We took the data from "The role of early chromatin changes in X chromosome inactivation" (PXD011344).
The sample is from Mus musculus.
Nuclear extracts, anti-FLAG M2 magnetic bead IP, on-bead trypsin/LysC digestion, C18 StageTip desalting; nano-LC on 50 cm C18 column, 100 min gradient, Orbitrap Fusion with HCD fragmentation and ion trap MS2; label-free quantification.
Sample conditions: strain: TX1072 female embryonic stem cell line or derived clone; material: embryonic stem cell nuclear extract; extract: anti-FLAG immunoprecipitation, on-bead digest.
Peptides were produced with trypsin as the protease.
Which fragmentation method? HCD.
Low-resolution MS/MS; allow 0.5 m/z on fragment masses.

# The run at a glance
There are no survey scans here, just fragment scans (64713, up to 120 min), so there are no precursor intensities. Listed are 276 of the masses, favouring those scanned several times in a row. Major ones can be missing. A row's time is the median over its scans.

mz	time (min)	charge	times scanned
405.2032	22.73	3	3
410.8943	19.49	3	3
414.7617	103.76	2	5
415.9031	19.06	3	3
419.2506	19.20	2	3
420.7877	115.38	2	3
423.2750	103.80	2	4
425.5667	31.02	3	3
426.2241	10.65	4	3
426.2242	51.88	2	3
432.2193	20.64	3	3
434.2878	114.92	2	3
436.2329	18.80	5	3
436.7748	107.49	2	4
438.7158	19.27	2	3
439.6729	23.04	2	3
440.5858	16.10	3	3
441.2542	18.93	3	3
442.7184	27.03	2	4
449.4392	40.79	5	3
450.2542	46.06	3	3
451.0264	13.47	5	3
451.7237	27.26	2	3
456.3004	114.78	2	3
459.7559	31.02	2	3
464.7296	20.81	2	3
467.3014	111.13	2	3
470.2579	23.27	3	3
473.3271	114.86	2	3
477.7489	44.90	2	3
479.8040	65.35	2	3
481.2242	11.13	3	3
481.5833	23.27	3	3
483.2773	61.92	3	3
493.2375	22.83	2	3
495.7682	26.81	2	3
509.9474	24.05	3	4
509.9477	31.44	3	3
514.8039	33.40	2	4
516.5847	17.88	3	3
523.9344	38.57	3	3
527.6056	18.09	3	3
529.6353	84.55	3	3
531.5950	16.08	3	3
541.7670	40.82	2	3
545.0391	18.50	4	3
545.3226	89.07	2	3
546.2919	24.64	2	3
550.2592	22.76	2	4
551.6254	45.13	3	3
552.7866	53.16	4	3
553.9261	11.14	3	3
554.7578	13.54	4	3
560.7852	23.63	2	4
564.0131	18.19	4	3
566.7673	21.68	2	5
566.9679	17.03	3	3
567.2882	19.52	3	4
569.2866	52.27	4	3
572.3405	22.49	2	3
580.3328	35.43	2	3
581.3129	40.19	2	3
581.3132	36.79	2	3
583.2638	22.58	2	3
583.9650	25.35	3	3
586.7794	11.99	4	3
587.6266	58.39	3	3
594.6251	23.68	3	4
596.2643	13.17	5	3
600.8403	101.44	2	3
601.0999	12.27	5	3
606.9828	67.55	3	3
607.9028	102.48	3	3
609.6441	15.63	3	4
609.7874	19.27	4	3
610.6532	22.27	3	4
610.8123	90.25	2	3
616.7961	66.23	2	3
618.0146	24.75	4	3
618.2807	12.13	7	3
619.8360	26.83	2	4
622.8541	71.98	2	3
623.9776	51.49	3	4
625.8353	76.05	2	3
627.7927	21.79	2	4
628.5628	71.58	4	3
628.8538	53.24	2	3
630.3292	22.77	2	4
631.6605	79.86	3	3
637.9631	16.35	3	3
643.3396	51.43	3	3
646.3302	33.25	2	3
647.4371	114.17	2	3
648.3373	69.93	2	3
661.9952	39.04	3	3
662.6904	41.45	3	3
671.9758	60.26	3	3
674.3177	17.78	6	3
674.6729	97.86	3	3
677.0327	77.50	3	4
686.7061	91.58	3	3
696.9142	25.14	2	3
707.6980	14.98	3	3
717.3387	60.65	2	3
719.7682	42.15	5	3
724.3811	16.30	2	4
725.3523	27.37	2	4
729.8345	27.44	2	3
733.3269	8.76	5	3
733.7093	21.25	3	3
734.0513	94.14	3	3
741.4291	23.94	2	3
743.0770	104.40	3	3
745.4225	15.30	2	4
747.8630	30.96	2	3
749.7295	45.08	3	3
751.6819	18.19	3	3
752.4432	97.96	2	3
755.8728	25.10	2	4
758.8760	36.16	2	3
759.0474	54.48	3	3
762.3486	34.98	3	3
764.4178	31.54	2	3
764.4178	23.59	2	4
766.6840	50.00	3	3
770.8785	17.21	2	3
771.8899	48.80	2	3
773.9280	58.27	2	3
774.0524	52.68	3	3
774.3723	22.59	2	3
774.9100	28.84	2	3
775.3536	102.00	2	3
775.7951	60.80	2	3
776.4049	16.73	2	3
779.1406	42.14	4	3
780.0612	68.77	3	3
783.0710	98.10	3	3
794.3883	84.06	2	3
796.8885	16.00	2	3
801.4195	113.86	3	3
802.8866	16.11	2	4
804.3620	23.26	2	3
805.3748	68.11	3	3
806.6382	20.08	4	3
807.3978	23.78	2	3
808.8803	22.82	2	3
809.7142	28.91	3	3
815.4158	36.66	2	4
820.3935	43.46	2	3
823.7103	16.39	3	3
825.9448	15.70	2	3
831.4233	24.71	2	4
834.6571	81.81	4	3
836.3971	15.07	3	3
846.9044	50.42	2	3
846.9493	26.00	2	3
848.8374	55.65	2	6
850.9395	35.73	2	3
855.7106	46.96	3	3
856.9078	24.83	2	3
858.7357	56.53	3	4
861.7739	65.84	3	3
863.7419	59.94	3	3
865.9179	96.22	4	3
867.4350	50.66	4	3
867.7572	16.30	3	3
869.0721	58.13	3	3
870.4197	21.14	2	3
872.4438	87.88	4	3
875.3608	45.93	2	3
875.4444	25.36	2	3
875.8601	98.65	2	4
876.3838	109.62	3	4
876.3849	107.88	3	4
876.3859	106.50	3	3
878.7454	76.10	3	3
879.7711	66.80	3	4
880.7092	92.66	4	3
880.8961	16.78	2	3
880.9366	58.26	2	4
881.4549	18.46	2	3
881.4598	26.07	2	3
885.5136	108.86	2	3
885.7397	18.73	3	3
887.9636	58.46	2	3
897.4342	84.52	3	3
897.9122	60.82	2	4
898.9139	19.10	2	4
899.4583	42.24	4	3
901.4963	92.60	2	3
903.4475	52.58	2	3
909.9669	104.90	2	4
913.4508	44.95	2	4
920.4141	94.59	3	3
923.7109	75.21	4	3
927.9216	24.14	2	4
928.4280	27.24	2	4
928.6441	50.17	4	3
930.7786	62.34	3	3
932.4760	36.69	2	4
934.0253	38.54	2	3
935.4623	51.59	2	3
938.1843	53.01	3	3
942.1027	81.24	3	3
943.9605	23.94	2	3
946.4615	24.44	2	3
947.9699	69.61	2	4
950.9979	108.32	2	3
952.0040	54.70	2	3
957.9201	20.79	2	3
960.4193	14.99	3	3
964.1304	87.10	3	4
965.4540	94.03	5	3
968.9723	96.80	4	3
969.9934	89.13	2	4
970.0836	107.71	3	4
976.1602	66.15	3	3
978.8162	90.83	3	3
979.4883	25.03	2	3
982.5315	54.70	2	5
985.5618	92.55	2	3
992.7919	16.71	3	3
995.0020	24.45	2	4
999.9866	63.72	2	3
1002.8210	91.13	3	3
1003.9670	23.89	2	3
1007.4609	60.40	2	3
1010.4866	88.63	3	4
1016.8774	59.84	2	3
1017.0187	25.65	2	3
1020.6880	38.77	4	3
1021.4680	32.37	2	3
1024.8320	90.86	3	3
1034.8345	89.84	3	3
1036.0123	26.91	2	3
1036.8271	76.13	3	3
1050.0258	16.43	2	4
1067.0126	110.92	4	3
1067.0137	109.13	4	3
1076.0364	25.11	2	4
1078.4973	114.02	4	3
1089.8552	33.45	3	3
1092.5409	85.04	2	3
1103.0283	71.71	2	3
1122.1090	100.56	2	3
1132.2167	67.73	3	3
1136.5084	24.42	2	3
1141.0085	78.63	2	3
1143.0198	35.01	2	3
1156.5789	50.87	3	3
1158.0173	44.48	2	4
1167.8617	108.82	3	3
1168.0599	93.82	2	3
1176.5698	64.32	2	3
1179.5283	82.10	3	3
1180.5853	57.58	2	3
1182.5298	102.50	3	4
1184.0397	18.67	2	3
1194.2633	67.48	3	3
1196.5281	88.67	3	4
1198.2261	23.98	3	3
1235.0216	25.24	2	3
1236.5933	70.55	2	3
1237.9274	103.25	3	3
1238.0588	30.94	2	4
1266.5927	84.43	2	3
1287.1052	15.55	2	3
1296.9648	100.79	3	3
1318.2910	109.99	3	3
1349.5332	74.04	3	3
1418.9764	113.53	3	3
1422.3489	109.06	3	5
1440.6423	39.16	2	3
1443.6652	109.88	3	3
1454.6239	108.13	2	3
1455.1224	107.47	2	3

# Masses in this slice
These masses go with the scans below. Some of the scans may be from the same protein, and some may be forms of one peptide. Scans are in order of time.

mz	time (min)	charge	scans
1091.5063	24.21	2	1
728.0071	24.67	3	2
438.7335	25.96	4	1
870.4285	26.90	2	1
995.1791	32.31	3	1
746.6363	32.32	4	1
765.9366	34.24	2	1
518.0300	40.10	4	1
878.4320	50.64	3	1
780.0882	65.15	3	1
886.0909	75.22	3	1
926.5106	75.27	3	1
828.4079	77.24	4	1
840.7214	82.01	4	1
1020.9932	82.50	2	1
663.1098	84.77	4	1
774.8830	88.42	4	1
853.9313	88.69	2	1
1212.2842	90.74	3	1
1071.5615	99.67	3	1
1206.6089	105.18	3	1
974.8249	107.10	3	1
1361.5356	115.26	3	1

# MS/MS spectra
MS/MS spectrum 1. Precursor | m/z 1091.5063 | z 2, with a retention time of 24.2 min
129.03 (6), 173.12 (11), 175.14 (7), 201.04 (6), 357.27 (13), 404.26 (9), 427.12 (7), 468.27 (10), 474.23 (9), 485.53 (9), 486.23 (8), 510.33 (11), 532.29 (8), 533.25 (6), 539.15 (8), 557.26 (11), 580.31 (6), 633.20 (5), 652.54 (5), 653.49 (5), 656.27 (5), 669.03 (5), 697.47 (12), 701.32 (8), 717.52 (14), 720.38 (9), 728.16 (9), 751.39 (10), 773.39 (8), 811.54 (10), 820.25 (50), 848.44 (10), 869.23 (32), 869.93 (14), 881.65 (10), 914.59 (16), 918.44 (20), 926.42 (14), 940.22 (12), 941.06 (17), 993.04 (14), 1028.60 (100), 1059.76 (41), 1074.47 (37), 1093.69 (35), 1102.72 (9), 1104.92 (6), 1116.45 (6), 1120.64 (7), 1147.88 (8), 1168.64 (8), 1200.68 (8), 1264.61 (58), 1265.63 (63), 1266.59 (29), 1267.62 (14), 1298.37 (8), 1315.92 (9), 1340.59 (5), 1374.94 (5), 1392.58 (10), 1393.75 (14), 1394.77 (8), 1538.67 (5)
Best match: ASSDLTSQQPSATCSSVQQTR
Confidence: fairly confident
Protein: Protein Shroom4 (Shroom4, Q1W617)
Ions assigned: 175.14 y1, 404.26 y3, 474.23 b5, 532.29 y4, 557.26 b6-H2O, 701.32 y6-NH3, 773.39 b8-NH3, 918.44 b9, 1102.72 b11, 1264.61 y12, 1392.58 y13

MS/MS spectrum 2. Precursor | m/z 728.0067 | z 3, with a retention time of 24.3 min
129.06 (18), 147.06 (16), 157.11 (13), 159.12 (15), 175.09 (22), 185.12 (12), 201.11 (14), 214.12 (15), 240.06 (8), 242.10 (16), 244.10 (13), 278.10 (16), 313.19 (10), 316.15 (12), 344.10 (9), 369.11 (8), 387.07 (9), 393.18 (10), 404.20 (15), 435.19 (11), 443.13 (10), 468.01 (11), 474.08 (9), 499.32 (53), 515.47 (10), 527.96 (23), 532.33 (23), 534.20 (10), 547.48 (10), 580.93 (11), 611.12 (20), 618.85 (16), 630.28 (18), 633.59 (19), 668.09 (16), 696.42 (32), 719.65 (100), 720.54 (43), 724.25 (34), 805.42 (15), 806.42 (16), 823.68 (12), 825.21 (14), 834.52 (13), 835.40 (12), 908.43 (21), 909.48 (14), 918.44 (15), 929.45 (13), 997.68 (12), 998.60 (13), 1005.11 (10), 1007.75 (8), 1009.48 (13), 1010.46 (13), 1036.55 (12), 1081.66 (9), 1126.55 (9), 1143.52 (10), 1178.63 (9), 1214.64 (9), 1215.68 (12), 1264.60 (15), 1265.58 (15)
Same neutral mass as scan 1, at another charge and at about the same time. Shared peaks include scan 1's b9, y1, y3, y4 and y12.
Best match: ASSDLTSQQPSATCSSVQQTR
Confidence: confident
Protein: Protein Shroom4 (Shroom4, Q1W617)
Ions assigned: 157.11 y1-H2O, 159.12 b2, 175.09 y1, 316.15 y5²⁺, 404.20 y3, 499.32 b10-H2O²⁺, 532.33 y4, 696.42 y13²⁺, 724.25 b15-H2O²⁺, 805.42 y7, 908.43 y8, 909.48 y8 isotope, 918.44 b9, 1009.48 y9, 1264.60 y12

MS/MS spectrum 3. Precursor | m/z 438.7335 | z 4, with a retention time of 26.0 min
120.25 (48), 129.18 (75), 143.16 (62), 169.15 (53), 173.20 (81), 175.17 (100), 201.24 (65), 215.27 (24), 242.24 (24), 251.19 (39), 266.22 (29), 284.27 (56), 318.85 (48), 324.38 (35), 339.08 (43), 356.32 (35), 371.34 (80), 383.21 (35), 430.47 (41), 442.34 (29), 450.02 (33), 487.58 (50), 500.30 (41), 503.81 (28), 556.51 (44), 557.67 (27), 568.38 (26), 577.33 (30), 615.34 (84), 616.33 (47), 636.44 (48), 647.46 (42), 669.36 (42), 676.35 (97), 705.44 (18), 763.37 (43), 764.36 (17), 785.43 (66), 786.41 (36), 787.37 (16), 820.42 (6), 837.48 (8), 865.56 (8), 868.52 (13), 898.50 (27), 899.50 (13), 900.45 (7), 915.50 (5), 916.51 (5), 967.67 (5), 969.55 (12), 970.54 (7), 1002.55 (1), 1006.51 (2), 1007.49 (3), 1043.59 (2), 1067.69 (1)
Best match: QVKESNPALGIDCLHK
Confidence: confident
Protein: T-complex protein 1 subunit epsilon (Cct5, P80316)
Ions assigned: 129.18 y1-H2O, 266.22 y2-H2O, 284.27 y2, 356.32 b3, 450.02 y8²⁺, 500.30 y4, 503.81 b10-H2O²⁺, 615.34 y5, 763.37 y14²⁺, 785.43 y7, 786.41 y7 isotope, 837.48 b8-NH3, 898.50 y8, 899.50 y8 isotope, 967.67 b9, 969.55 y9, 970.54 y9 isotope, 1007.49 b10-NH3

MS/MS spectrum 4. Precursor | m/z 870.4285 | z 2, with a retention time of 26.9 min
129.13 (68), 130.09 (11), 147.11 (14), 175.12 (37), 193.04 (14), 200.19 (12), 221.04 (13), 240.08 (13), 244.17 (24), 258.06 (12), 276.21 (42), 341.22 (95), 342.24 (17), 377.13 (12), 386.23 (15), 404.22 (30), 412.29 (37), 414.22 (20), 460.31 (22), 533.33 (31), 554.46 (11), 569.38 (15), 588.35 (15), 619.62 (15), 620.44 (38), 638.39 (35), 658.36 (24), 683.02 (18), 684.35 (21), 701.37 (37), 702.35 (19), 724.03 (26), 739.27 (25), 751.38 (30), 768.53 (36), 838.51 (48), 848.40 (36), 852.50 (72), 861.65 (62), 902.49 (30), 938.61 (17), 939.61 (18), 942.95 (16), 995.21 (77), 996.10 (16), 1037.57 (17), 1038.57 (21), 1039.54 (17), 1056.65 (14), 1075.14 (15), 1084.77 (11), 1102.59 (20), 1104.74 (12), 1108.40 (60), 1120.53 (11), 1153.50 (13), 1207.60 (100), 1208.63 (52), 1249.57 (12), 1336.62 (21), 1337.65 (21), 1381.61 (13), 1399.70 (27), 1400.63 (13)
Best match: FKQEPEDDLPEAPPK
Confidence: confident
Protein: Lysine-specific demethylase 2B (Kdm2b, Q6P1G2)
Ions assigned: 129.13 y1-H2O, 147.11 y1, 244.17 y2, 276.21 b2, 341.22 y3, 386.23 b3-H2O, 404.22 b3, 412.29 y4, 533.33 b4, 638.39 y6, 724.03 y13-H2O²⁺, 751.38 y7, 861.65 precursor-H2O²⁺, 1102.59 b9, 1207.60 y11, 1208.63 y11 isotope, 1336.62 y12, 1337.65 y12 isotope, 1381.61 b12-H2O, 1399.70 b12, 1400.63 b12 isotope

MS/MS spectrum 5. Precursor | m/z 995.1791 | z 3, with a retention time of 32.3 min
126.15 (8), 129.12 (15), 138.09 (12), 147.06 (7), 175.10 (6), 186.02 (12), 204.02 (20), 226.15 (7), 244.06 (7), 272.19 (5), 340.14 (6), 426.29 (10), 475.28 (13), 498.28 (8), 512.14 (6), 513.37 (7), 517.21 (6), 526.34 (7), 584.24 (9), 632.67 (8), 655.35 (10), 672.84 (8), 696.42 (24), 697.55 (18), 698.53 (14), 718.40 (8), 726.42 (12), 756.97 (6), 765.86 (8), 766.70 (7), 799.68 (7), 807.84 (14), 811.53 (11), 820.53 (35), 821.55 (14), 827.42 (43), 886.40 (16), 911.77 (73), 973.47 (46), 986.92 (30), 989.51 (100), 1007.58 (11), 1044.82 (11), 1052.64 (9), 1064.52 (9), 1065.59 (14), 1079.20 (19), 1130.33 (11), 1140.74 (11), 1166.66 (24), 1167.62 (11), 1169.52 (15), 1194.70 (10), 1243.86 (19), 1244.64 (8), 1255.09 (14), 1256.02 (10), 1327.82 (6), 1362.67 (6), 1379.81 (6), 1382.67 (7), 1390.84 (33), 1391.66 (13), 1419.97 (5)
Best match: REVAQAATPQNPVNQGKETFVQDSQLK
Confidence: confident
Protein: G2 and S phase-expressed protein 1 (Gtse1, Q8R080)
Ions assigned: 129.12 a1 or y1-H2O, 147.06 y1, 475.28 y4, 584.24 b5 or b11²⁺, 655.35 b6, 672.84 b13-H2O²⁺, 718.40 y6, 726.42 b7, 811.53 y14²⁺, 827.42 b8, 886.40 b17-H2O²⁺, 989.51 precursor-H2O³⁺, 1052.64 b10, 1065.59 y9, 1079.20 y19²⁺, 1166.66 b11, 1167.62 b11 isotope, 1194.70 y10, 1255.09 b23²⁺, 1379.81 y12

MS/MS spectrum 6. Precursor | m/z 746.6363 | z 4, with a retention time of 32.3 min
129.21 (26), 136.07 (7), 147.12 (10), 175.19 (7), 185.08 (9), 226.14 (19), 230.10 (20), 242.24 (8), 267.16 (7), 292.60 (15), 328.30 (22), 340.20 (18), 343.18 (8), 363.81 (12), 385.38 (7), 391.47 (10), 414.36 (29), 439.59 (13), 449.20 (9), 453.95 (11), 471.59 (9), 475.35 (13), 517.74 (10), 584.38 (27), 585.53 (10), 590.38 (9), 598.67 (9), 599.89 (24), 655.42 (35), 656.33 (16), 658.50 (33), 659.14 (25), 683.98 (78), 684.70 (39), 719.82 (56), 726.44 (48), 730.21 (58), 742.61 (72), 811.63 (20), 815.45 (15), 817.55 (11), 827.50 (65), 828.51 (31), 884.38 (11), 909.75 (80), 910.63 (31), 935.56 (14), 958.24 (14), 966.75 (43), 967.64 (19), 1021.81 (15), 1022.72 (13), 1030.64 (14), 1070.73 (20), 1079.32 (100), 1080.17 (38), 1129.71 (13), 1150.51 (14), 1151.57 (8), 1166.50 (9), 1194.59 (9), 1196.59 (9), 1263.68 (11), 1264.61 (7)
Same neutral mass as scan 5, at another charge and at about the same time. Shared peaks include that scan's b7, b8, b11, y1, y4, y10, y14²⁺ and y19²⁺.
Best match: REVAQAATPQNPVNQGKETFVQDSQLK
Confidence: confident
Protein: G2 and S phase-expressed protein 1 (Gtse1, Q8R080)
Ions assigned: 129.21 a1 or y1-H2O, 147.12 y1, 242.24 y2-H2O, 328.30 b6²⁺, 363.81 b7²⁺, 385.38 b3, 414.36 b8²⁺, 475.35 y4, 584.38 b5, 585.53 b5 isotope, 590.38 y5, 655.42 b6, 656.33 b6 isotope, 719.82 y19³⁺, 726.44 b7, 730.21 b14-H2O²⁺, 811.63 y14²⁺, 817.55 y7, 827.50 b8, 828.51 b8 isotope, 909.75 y16²⁺, 966.75 y17²⁺, 1021.81 y18-H2O²⁺, 1030.64 y18²⁺, 1079.32 y19²⁺, 1129.71 y20²⁺, 1166.50 b11, 1194.59 y10, 1263.68 b12

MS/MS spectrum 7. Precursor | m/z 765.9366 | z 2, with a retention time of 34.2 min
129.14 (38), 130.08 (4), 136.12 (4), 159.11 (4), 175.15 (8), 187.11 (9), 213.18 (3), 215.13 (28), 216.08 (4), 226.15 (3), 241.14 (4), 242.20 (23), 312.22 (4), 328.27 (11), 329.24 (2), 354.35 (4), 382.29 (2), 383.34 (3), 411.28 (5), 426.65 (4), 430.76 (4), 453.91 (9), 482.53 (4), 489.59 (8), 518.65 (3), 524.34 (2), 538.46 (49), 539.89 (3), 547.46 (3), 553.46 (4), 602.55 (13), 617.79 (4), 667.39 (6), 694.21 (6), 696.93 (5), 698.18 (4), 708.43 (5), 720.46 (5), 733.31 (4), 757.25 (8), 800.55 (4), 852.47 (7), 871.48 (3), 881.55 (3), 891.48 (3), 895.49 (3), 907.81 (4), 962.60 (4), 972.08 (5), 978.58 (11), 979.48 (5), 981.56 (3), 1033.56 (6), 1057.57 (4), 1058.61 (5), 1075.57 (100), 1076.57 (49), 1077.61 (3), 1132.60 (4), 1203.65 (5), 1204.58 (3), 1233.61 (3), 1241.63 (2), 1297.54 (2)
Best match: TLLKPPGYTGNLTR
Confidence: confident
Protein: G2 and S phase-expressed protein 1 (Gtse1, Q8R080)
Ions assigned: 136.12 immonium Y, 175.15 y1, 187.11 a2, 215.13 b2, 328.27 b3, 489.59 y9²⁺, 538.46 y10²⁺, 553.46 b5, 602.55 y11²⁺, 757.25 precursor-H2O²⁺, 852.47 b8-H2O, 881.55 y8, 978.58 y9, 979.48 y9 isotope, 1057.57 y10-H2O, 1058.61 y10-NH3, 1075.57 y10, 1076.57 y10 isotope, 1203.65 y11, 1204.58 y11 isotope

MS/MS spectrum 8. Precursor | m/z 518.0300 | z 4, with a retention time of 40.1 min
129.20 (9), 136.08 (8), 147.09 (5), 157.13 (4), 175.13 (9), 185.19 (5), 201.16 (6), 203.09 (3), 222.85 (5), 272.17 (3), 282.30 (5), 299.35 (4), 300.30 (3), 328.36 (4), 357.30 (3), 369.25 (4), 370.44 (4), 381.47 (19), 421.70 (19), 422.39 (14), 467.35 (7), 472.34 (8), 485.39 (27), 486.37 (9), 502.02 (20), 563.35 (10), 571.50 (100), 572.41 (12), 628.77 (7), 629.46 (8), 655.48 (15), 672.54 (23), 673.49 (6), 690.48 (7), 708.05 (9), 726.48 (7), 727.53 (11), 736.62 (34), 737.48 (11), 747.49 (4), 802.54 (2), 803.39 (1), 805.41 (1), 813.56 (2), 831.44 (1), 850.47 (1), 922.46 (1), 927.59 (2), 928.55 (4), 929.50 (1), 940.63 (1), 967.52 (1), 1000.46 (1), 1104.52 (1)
Best match: KGLSVLGASDPSDVRDSPLR
Confidence: confident
Protein: Pleckstrin homology domain containing, family A member 5 (Plekha5, E9Q6H8)
Ions assigned: 157.13 y1-H2O, 175.13 y1, 282.30 b3-NH3, 299.35 b3, 328.36 b7²⁺, 369.25 b4-NH3, 381.47 y10³⁺, 421.70 y7²⁺, 467.35 b5-H2O, 472.34 y4, 485.39 b5, 486.37 b5 isotope, 571.50 y10²⁺, 655.48 b7, 672.54 y12²⁺, 708.05 y13²⁺, 727.53 y14-H2O²⁺, 736.62 y14²⁺, 813.56 b9, 928.55 b10, 929.50 b10 isotope

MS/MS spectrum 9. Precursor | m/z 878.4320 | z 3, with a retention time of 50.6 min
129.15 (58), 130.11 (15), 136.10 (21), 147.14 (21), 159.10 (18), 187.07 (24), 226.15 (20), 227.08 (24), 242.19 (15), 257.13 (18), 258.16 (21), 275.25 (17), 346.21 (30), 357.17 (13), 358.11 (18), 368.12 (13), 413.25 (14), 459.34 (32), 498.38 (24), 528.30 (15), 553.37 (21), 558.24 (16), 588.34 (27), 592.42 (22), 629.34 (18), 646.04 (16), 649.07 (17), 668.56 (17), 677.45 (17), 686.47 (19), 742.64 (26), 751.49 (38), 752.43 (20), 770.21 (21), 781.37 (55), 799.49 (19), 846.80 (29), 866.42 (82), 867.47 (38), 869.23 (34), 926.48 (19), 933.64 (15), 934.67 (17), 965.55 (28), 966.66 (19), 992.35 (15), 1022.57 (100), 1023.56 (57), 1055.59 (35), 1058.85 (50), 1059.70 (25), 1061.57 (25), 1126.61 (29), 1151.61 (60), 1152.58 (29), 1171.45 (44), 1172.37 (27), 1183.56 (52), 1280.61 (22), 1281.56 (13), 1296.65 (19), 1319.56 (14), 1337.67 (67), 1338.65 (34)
Best match: LKQQPEMAEAGLGEEGVDYELAQK
Confidence: confident
Protein: Protein Shroom4 (Shroom4, Q1W617)
Ions assigned: 129.15 y1-H2O, 136.10 immonium Y, 147.14 y1, 242.19 b2, 257.13 y2-H2O, 258.16 y2-NH3, 275.25 y2, 346.21 y3, 459.34 y4, 498.38 b4, 528.30 b9²⁺, 588.34 y5, 592.42 b11²⁺, 649.07 b12²⁺, 668.56 b13-H2O²⁺, 677.45 b13²⁺, 751.49 y6, 752.43 y6 isotope, 866.42 y7, 867.47 y7 isotope, 926.48 b8, 965.55 y8, 966.66 y8 isotope, 1022.57 y9, 1055.59 b9, 1126.61 b10, 1151.61 y10, 1152.58 y10 isotope, 1183.56 b11, 1280.61 y11, 1281.56 y11 isotope, 1296.65 b12, 1337.67 y12, 1338.65 y12 isotope

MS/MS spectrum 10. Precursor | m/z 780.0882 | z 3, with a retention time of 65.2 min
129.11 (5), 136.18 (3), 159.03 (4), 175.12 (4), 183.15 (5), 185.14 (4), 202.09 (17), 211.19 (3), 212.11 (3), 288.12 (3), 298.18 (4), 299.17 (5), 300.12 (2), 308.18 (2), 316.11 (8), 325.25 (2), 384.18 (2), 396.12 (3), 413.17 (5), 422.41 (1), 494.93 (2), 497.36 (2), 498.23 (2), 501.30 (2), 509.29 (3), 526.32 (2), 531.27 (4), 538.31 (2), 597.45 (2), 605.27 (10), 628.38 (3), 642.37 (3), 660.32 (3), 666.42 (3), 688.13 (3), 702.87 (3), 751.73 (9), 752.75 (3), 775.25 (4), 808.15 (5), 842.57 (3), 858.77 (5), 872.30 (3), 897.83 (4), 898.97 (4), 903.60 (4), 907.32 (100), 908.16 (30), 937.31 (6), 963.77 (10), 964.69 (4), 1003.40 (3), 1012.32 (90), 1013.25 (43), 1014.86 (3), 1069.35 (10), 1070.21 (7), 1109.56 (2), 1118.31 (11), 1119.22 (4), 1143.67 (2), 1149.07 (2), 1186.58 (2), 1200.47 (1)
Best match: NSNPLPTLPRPSGTFVEGSIVR
Confidence: confident
Protein: Structural maintenance of chromosomes protein 5 (Smc5, Q8CG46)
Ions assigned: 175.12 y1, 202.09 b2, 288.12 a3, 298.18 b3-H2O, 299.17 b3-NH3, 316.11 b3, 396.12 b4-NH3, 413.17 b4, 509.29 b5-NH3, 526.32 b5, 531.27 y5, 605.27 b6-H2O or y17³⁺, 642.37 y6-H2O, 660.32 y6, 666.42 b13²⁺, 702.87 y13²⁺, 751.73 y14²⁺, 808.15 y15²⁺, 858.77 y16²⁺, 907.32 y17²⁺, 963.77 y18²⁺, 1012.32 y19²⁺, 1069.35 y20²⁺

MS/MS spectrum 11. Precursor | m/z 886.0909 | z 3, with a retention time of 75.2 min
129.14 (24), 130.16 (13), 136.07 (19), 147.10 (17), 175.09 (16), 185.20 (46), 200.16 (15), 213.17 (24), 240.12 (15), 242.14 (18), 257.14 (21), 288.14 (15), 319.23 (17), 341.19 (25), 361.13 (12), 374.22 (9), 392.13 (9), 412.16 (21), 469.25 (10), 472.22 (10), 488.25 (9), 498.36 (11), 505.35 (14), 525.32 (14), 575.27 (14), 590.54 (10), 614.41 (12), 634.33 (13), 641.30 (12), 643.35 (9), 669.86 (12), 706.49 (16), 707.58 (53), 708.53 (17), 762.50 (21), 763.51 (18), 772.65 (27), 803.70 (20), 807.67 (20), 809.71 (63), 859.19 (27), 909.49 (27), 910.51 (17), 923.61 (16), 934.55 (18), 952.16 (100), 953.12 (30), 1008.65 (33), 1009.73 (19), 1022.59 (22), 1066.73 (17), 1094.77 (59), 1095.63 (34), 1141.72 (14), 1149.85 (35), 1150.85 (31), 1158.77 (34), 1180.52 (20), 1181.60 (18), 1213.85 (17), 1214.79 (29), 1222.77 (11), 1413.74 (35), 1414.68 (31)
Best match: VLQQGDIGECAEPYMIFKEADATK
Confidence: confident
Protein: Dedicator of cytokinesis protein 7 (Dock7, Q8R1A4)
Ions assigned: 129.14 y1-H2O, 136.07 immonium Y, 147.10 y1, 185.20 a2, 213.17 b2, 319.23 y3, 341.19 b3, 469.25 b4, 472.22 y12³⁺, 488.25 y5-NH3, 498.36 a5, 505.35 y5, 634.33 y6, 641.30 b6, 707.58 y12²⁺, 762.50 y7, 807.67 y14²⁺, 859.19 y15²⁺, 909.49 y8, 910.51 y8 isotope, 923.61 y16²⁺, 952.16 y17²⁺, 1008.65 y18²⁺, 1022.59 y9, 1094.77 y20²⁺, 1158.77 y21²⁺, 1222.77 y22²⁺, 1413.74 y12, 1414.68 y12 isotope

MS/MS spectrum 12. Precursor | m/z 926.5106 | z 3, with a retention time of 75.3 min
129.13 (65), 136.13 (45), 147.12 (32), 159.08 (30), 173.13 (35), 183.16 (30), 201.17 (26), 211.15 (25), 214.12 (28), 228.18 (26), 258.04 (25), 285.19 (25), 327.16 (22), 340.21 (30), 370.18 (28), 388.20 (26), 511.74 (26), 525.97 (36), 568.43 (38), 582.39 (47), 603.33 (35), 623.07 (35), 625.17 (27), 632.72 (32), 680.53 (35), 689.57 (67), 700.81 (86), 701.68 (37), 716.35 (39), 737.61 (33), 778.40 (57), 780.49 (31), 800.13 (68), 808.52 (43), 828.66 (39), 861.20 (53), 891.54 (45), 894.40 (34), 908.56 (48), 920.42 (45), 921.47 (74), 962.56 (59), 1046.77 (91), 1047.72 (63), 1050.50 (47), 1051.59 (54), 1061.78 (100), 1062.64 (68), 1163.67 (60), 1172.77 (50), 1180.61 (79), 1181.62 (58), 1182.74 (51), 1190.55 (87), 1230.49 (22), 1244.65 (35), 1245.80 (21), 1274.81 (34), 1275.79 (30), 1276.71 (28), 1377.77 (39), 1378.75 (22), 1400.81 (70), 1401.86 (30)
Best match: VNVTHKEEIILTPIEVAIEDMQKK
Confidence: confident
Protein: Dedicator of cytokinesis protein 7 (Dock7, Q8R1A4)
Ions assigned: 129.13 y1-H2O, 147.12 y1, 214.12 b2, 285.19 a3, 340.21 b6²⁺, 525.97 b9²⁺, 582.39 b10²⁺, 689.57 b12²⁺, 700.81 y12²⁺, 778.40 y6, 891.54 y7, 908.56 b16²⁺, 921.47 y16²⁺, 962.56 y8, 1050.50 b9 or y18²⁺, 1061.78 y9, 1062.64 y9 isotope, 1163.67 b10, 1190.55 y10, 1377.77 b12, 1378.75 b12 isotope, 1400.81 y12, 1401.86 y12 isotope

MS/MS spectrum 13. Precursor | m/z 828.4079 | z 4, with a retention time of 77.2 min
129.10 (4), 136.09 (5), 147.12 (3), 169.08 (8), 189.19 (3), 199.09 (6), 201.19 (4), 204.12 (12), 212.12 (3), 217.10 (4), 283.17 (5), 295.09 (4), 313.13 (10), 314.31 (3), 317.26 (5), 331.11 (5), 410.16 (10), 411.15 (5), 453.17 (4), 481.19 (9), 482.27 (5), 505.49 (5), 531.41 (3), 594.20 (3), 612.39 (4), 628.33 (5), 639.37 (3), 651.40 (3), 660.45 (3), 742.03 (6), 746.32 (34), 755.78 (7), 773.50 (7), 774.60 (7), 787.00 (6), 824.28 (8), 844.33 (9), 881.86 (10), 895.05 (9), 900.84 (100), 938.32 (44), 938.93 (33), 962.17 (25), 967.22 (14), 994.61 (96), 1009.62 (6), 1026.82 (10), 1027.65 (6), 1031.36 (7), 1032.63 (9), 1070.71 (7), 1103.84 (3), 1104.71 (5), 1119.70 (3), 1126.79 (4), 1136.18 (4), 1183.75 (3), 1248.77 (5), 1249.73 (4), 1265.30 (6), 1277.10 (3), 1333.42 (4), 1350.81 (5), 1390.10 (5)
Best match: ESNPALGIDCLHKGSNDMQYQHVIETLIGK
Confidence: confident
Protein: T-complex protein 1 subunit epsilon (Cct5, P80316)
Ions assigned: 129.10 y1-H2O, 136.09 immonium Y, 147.12 y1, 189.19 a2, 199.09 b2-H2O, 204.12 y2, 217.10 b2, 313.13 b3-H2O, 317.26 y3, 331.11 b3, 410.16 b4-H2O, 481.19 b5-H2O, 505.49 y9²⁺, 531.41 y5, 594.20 b6-H2O, 612.39 b6, 660.45 y6, 773.50 y7, 881.86 y23³⁺, 895.05 y15²⁺, 900.84 y24³⁺, 938.93 y16²⁺, 962.17 y26³⁺, 967.22 y17²⁺, 994.61 y27³⁺, 1009.62 y9, 1032.63 y28³⁺, 1119.70 y10-H2O, 1265.30 y22²⁺

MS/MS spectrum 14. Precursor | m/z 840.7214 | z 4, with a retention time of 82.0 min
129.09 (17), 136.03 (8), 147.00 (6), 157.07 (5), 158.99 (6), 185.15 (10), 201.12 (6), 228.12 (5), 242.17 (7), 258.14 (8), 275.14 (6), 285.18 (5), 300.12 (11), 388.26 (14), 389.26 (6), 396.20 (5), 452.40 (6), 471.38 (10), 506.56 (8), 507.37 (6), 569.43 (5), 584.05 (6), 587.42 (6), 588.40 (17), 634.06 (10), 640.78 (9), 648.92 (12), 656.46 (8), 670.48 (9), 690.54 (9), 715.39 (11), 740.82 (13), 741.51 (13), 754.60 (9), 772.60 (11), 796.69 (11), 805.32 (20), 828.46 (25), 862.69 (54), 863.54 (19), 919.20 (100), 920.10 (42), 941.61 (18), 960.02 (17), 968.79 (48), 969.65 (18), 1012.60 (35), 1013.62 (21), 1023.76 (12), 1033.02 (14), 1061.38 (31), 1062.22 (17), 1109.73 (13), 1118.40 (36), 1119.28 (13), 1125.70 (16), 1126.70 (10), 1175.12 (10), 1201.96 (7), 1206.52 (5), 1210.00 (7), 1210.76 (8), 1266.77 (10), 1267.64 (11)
Best match: LKETDQILAINGQVLDQTITHQQAISILQK
Confidence: confident
Protein: Multiple PDZ domain protein (Mpdz, Q8VBX6)
Ions assigned: 129.09 y1-H2O, 147.00 y1, 242.17 b2, 258.14 y2-NH3, 275.14 y2, 388.26 y3, 471.38 b8²⁺, 587.42 b5, 588.40 y5, 634.06 y11²⁺, 648.92 b12²⁺, 690.54 y12²⁺, 715.39 b6, 754.60 y7-H2O, 772.60 y7, 828.46 b7, 862.69 y15²⁺, 919.20 y16²⁺, 941.61 b8, 968.79 y17²⁺, 1012.60 b9, 1013.62 b9 isotope, 1033.02 y18²⁺, 1061.38 y19²⁺, 1118.40 y20²⁺, 1125.70 b10, 1126.70 b10 isotope, 1175.12 y21²⁺, 1266.77 y11

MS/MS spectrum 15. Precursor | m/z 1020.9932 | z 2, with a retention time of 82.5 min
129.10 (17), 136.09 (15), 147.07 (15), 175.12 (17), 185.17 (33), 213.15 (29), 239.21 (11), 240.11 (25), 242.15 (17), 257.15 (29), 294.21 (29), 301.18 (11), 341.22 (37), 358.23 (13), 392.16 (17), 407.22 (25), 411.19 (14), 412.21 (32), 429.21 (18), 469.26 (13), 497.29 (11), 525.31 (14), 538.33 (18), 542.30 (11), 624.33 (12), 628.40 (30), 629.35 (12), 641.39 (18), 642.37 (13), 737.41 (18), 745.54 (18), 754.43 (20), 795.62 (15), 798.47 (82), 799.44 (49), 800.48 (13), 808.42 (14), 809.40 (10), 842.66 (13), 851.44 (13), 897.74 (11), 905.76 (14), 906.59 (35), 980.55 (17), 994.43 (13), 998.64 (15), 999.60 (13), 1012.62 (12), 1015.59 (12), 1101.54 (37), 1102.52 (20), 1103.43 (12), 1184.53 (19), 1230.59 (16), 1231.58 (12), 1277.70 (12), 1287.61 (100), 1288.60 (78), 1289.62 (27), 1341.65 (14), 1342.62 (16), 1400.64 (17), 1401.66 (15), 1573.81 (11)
Against scan 11, this peptide measures about 615.28 Da lighter. Shared peaks include that scan's b2, b3, b4, b6 and y1. Shifted by that mass: scan 11's y8 to 294.21 (y2 here), y9 to 407.22 (y3 here), y12 to 798.47 (y6 here).
Best match: VLQQGDIGECAEPYMIFK
Confidence: confident
Protein: Dedicator of cytokinesis protein 7 (Dock7, Q8R1A4)
Ions assigned: 129.10 y1-H2O, 136.09 immonium Y, 147.07 y1, 185.17 a2, 213.15 b2, 294.21 y2, 341.22 b3, 407.22 y3, 469.26 b4, 538.33 y4, 624.33 b6-NH3, 641.39 b6, 737.41 b7-NH3, 754.43 b7, 798.47 y6, 799.44 y6 isotope, 980.55 y8-H2O, 998.64 y8, 999.60 y8 isotope, 1101.54 y9, 1102.52 y9 isotope, 1230.59 y10, 1231.58 y10 isotope, 1287.61 y11, 1288.60 y11 isotope, 1400.64 y12, 1401.66 y12 isotope

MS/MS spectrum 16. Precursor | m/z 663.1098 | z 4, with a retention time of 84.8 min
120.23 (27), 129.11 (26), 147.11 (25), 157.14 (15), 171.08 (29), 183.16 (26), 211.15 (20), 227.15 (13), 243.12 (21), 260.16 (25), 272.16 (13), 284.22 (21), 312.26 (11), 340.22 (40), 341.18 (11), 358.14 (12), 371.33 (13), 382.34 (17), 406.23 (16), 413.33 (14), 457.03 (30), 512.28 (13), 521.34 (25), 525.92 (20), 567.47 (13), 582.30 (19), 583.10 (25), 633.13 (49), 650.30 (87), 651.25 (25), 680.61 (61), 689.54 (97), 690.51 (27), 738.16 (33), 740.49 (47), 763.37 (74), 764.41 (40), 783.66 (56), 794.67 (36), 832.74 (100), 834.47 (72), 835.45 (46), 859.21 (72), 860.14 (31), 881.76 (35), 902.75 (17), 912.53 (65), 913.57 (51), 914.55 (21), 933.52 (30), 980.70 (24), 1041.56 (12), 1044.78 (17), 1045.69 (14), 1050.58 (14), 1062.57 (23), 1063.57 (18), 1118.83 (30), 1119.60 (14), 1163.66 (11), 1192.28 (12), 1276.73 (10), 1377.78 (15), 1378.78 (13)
Compared with scan 12, this peptide measures about 128.10 Da lighter. Recurring here: that scan's b6²⁺, b9²⁺, b10, b10²⁺, b12, b12²⁺ and y1. Shifted by that mass: that scan's y6 to 650.30 (y5 here), y7 to 763.37 (y6 here), y8 to 834.47 (y7 here), y9 to 933.52 (y8 here), y10 to 1062.57 (y9 here).
Best match: VNVTHKEEIILTPIEVAIEDMQK
Confidence: confident
Protein: Dedicator of cytokinesis protein 7 (Dock7, Q8R1A4)
Ions assigned: 129.11 y1-H2O, 147.11 y1, 340.22 b6²⁺, 382.34 y6²⁺, 406.23 y3, 521.34 y4, 525.92 b9²⁺, 582.30 b10²⁺, 650.30 y5, 651.25 y5 isotope, 680.61 b12-H2O²⁺, 689.54 b12²⁺, 738.16 b13²⁺, 763.37 y6, 764.41 y6 isotope, 794.67 b14²⁺, 834.47 y7, 835.45 y7 isotope, 859.21 b15²⁺, 933.52 y8, 1050.58 b9, 1062.57 y9, 1063.57 y9 isotope, 1118.83 y19²⁺, 1163.66 b10, 1276.73 b11, 1377.78 b12, 1378.78 b12 isotope

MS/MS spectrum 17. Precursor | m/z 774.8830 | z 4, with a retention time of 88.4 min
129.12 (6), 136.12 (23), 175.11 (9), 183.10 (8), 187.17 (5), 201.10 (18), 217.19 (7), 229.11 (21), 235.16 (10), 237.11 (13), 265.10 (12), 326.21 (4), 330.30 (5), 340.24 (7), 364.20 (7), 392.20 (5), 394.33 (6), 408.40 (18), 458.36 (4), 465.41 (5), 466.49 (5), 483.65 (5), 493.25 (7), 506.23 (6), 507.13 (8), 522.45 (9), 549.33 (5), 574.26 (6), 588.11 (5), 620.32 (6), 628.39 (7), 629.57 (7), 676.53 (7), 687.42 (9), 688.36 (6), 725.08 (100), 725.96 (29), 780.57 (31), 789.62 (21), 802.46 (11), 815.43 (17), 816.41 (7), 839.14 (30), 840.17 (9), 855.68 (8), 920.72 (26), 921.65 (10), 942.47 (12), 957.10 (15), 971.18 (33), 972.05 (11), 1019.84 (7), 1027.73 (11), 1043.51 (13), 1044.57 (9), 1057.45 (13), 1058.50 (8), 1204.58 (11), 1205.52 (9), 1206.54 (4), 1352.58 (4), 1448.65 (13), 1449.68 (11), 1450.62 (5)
Best match: LDPNKAYIQITYVEPFFDTYEMKDR
Confidence: confident
Protein: Dedicator of cytokinesis protein 7 (Dock7, Q8R1A4)
Ions assigned: 136.12 immonium Y, 175.11 y1, 201.10 a2, 229.11 b2, 326.21 b3, 458.36 b8²⁺, 522.45 b9²⁺, 549.33 y4, 629.57 b11²⁺, 676.53 y10²⁺, 725.08 y11²⁺, 780.57 y12-H2O²⁺, 789.62 y12²⁺, 802.46 b7, 839.14 y13²⁺, 920.72 y14²⁺, 942.47 y7, 957.10 y23³⁺, 971.18 y15²⁺, 1027.73 y16²⁺, 1043.51 b9, 1044.57 b9 isotope, 1057.45 y8, 1058.50 y8 isotope, 1204.58 y9, 1205.52 y9 isotope, 1448.65 y11, 1449.68 y11 isotope

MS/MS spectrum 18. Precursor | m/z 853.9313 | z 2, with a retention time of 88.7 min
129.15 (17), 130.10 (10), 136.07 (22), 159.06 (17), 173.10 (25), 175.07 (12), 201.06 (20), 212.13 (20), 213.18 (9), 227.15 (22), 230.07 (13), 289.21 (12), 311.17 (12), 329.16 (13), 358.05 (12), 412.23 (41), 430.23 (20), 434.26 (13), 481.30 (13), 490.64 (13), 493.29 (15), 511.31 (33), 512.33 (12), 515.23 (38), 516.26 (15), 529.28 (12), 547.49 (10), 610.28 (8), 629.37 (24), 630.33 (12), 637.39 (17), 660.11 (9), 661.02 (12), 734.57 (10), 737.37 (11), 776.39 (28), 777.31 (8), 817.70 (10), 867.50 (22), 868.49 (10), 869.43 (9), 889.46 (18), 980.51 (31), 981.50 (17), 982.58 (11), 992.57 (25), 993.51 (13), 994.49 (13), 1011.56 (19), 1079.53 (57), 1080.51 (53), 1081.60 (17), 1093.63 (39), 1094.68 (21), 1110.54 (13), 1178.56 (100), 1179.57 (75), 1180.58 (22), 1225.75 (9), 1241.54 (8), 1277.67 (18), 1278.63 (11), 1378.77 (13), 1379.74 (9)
Best match: SIQTVVSCLFNPENR
Confidence: confident
Protein: Deleted in azoospermia-like (Dazl, Q64368)
Ions assigned: 173.10 a2, 175.07 y1, 201.06 b2, 289.21 y2, 311.17 b3-H2O, 329.16 b3, 412.23 b4-H2O, 430.23 b4, 511.31 b5-H2O, 515.23 y4, 516.26 y4 isotope, 529.28 b5, 610.28 b6-H2O, 629.37 y5, 630.33 y5 isotope, 776.39 y6, 777.31 y6 isotope, 889.46 y7, 992.57 y8, 993.51 y8 isotope, 1079.53 y9, 1178.56 y10, 1179.57 y10 isotope, 1277.67 y11, 1278.63 y11 isotope, 1378.77 y12, 1379.74 y12 isotope

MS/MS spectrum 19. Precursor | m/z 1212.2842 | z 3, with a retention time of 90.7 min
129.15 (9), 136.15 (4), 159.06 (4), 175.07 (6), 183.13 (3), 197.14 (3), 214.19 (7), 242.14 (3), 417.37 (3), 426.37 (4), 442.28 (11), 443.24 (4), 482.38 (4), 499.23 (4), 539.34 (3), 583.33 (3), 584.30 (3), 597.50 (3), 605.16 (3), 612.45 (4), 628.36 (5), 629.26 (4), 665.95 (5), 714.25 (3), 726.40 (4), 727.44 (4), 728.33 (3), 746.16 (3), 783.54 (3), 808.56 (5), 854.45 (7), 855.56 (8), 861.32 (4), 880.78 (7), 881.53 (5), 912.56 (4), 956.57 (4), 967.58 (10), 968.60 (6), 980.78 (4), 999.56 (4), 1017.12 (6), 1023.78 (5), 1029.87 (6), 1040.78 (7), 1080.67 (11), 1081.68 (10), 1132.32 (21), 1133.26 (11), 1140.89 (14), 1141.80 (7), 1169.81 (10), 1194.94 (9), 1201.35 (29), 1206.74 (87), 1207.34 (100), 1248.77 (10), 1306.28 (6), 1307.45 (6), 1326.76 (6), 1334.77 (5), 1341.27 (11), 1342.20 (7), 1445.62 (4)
Best match: QIKETGANLAICQWGFDDEANHLLLQNGLPAVR
Confidence: fairly confident
Protein: T-complex protein 1 subunit epsilon (Cct5, P80316)
Ions assigned: 159.06 immonium W, 175.07 y1, 214.19 a2, 242.14 b2, 442.28 y4, 443.24 y4 isotope, 499.23 b4, 583.33 b5-NH3, 597.50 y11²⁺, 612.45 y6, 665.95 y12²⁺, 726.40 y7, 854.45 y8, 967.58 y9, 968.60 y9 isotope, 1080.67 y10, 1169.81 y32³⁺, 1248.77 y22²⁺, 1334.77 b24²⁺

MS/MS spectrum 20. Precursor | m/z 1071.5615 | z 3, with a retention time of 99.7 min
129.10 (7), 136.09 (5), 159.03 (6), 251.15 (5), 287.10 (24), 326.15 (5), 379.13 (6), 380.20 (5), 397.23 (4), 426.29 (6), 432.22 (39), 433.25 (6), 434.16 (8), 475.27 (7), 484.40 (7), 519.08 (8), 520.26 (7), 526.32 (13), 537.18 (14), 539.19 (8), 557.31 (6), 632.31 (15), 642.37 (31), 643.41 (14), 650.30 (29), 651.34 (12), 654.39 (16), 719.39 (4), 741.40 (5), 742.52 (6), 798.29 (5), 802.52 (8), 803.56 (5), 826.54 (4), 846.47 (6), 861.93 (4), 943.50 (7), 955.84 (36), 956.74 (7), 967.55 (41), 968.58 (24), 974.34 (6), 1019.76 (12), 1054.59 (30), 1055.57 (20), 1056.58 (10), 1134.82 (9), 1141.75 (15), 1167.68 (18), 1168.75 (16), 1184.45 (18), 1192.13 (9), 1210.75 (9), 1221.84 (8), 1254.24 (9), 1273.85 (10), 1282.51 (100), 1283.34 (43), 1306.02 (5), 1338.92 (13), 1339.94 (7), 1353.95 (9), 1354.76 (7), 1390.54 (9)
Best match: TGQFCLPVSLEKPPQAYSVLSPEVPLPGMK
Confidence: confident
Protein: Dedicator of cytokinesis protein 7 (Dock7, Q8R1A4)
Ions assigned: 129.10 y1-H2O, 136.09 immonium Y, 159.03 b2, 287.10 b3, 432.22 y4, 433.25 y4 isotope, 434.16 b4, 484.40 y9²⁺, 537.18 b5, 632.31 b6-H2O, 642.37 y6, 643.41 y6 isotope, 650.30 b6, 651.34 b6 isotope, 719.39 a7, 741.40 y7, 846.47 b8, 955.84 y18²⁺, 967.55 y9, 968.58 y9 isotope, 1019.76 y19²⁺, 1054.59 y10, 1055.57 y10 isotope, 1167.68 y11, 1168.75 y11 isotope, 1184.45 y22²⁺, 1282.51 y24²⁺, 1338.92 y25²⁺, 1353.95 y13, 1354.76 y13 isotope, 1390.54 y26²⁺

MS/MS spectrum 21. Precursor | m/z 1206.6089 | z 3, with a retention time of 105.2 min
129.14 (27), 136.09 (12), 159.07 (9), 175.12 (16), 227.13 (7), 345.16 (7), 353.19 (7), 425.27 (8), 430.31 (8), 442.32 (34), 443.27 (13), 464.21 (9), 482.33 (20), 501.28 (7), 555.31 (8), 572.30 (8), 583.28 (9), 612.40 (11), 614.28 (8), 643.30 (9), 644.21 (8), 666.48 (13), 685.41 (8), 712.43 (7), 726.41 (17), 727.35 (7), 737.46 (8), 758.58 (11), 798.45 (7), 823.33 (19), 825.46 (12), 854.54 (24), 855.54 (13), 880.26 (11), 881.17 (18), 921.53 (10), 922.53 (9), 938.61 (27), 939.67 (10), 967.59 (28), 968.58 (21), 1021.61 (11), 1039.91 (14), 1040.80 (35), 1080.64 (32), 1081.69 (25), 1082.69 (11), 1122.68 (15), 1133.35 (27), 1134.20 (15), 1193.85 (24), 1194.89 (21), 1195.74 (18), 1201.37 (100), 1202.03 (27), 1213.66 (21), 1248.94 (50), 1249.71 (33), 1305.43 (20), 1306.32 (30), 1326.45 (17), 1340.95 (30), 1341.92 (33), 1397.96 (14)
Against scan 19, this peptide measures about 17.03 Da lighter. Recurring here: scan 19's y1, y4, y6, y7, y8, y9, y10 and y22²⁺. Moved by the same mass, divided by the ion's charge: scan 19's b4 to 482.33, b24²⁺ to 1326.45.
Best match: (-17.03)-QIKETGANLAICQWGFDDEANHLLLQNGLPAVR
Confidence: confident
Protein: T-complex protein 1 subunit epsilon (Cct5, P80316)
Ions assigned: 159.07 immonium W, 175.12 y1, 345.16 y3, 353.19 b3, 425.27 y4-NH3, 442.32 y4, 443.27 y4 isotope, 464.21 b4-H2O, 482.33 b4, 555.31 y5 or a5, 583.28 b5, 612.40 y6, 726.41 y7, 727.35 y7 isotope, 758.58 y14²⁺, 798.45 y21³⁺, 825.46 b8, 854.54 y8, 855.54 y8 isotope, 967.59 y9, 968.58 y9 isotope, 1080.64 y10, 1081.69 y10 isotope, 1122.68 b11, 1133.35 y20²⁺, 1193.85 y11, 1194.89 y11 isotope, 1248.94 y22²⁺, 1305.43 y23²⁺, 1326.45 b24²⁺, 1340.95 y24²⁺

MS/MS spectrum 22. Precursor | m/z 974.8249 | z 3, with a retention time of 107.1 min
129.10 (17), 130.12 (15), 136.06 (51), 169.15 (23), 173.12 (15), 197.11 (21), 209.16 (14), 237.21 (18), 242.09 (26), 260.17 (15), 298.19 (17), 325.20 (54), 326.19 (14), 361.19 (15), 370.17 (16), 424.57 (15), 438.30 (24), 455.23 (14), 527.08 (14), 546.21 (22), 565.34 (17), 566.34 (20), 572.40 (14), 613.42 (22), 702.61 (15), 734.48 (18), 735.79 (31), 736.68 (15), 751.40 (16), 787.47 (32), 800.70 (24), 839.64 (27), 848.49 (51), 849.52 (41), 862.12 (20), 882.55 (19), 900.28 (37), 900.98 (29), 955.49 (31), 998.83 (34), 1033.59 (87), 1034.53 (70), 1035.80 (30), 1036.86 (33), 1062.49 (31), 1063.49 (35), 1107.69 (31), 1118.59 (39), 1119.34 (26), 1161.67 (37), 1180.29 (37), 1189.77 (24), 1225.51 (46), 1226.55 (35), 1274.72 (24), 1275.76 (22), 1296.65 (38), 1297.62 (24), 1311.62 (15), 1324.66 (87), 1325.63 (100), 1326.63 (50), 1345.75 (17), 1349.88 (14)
Best match: (+42.01)-MESRPGSFQYVPVQLQGGAPWGFTLK
Confidence: confident
Protein: Protein Shroom4 (Shroom4, Q1W617)
Ions assigned: 129.10 y1-H2O, 136.06 immonium Y, 260.17 y2, 361.19 y3, 546.21 b4, 565.34 y5, 613.42 b10²⁺, 734.48 y6-NH3, 751.40 y6 or y14²⁺, 787.47 b7, 848.49 y7, 1033.59 y10, 1034.53 y10 isotope, 1062.49 b9, 1161.67 y11, 1225.51 b10, 1226.55 b10 isotope, 1274.72 y12, 1275.76 y12 isotope, 1324.66 b11

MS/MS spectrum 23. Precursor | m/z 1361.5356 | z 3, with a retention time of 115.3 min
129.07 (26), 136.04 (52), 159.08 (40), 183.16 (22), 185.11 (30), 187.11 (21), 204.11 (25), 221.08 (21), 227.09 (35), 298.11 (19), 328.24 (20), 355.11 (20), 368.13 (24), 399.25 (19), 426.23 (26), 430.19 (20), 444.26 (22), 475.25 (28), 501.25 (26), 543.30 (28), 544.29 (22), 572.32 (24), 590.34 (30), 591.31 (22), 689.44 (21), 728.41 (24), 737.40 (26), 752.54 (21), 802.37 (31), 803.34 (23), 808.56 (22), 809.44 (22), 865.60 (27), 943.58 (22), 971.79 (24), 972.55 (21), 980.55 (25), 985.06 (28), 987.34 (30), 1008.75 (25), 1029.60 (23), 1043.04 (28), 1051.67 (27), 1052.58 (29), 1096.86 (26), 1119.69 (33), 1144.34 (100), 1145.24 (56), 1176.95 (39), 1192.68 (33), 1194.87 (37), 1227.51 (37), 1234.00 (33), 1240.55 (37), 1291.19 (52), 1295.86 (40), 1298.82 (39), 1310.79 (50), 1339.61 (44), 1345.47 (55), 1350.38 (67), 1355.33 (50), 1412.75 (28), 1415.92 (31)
Best match: unassigned

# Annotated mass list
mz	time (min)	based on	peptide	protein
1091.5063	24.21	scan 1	ASSDLTSQQPSATCSSVQQTR	Shroom4
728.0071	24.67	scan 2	ASSDLTSQQPSATCSSVQQTR	Shroom4
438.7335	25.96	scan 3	QVKESNPALGIDCLHK	Cct5
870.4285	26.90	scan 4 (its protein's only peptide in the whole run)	FKQEPEDDLPEAPPK	Kdm2b (rests on one peptide)
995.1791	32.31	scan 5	REVAQAATPQNPVNQGKETFVQDSQLK	Gtse1
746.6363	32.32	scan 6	REVAQAATPQNPVNQGKETFVQDSQLK	Gtse1
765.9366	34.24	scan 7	TLLKPPGYTGNLTR	Gtse1
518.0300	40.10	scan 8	KGLSVLGASDPSDVRDSPLR	Plekha5
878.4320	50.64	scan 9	LKQQPEMAEAGLGEEGVDYELAQK	Shroom4
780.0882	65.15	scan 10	NSNPLPTLPRPSGTFVEGSIVR	Smc5
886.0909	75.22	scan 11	VLQQGDIGECAEPYMIFKEADATK	Dock7
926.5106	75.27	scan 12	VNVTHKEEIILTPIEVAIEDMQKK	Dock7
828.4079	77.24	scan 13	ESNPALGIDCLHKGSNDMQYQHVIETLIGK	Cct5
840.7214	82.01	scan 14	LKETDQILAINGQVLDQTITHQQAISILQK	Mpdz
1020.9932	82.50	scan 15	VLQQGDIGECAEPYMIFK	Dock7
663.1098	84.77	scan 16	VNVTHKEEIILTPIEVAIEDMQK	Dock7
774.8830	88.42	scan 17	LDPNKAYIQITYVEPFFDTYEMKDR	Dock7
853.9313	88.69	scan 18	SIQTVVSCLFNPENR	Dazl
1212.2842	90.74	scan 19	QIKETGANLAICQWGFDDEANHLLLQNGLPAVR	Cct5
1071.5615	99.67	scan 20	TGQFCLPVSLEKPPQAYSVLSPEVPLPGMK	Dock7
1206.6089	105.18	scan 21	(-17.03)-QIKETGANLAICQWGFDDEANHLLLQNGLPAVR	Cct5
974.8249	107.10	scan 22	(+42.01)-MESRPGSFQYVPVQLQGGAPWGFTLK	Shroom4
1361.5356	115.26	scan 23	unknown	-

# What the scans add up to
- Scans 1, 2, 9 and 22: 3 peptides of Protein Shroom4 (Shroom4, Q1W617). These scans cover residues 1-26, 511-531 and 1272-1295 of its 1475 residues.
- Scans 3, 13, 19 and 21: 3 peptides of T-complex protein 1 subunit epsilon (Cct5, P80316). These scans cover residues 291-323 and 481-513 of its 541 residues.
- Scans 5, 6 and 7: 2 peptides of G2 and S phase-expressed protein 1 (Gtse1, Q8R080). These scans cover residues 100-126 and 295-308 of its 741 residues.
- Scans 11, 12, 15, 16, 17 and 20: 6 peptides of Dedicator of cytokinesis protein 7 (Dock7, Q8R1A4). These scans cover residues 349-372, 682-711, 1894-1918 and 1970-1993 of its 2130 residues.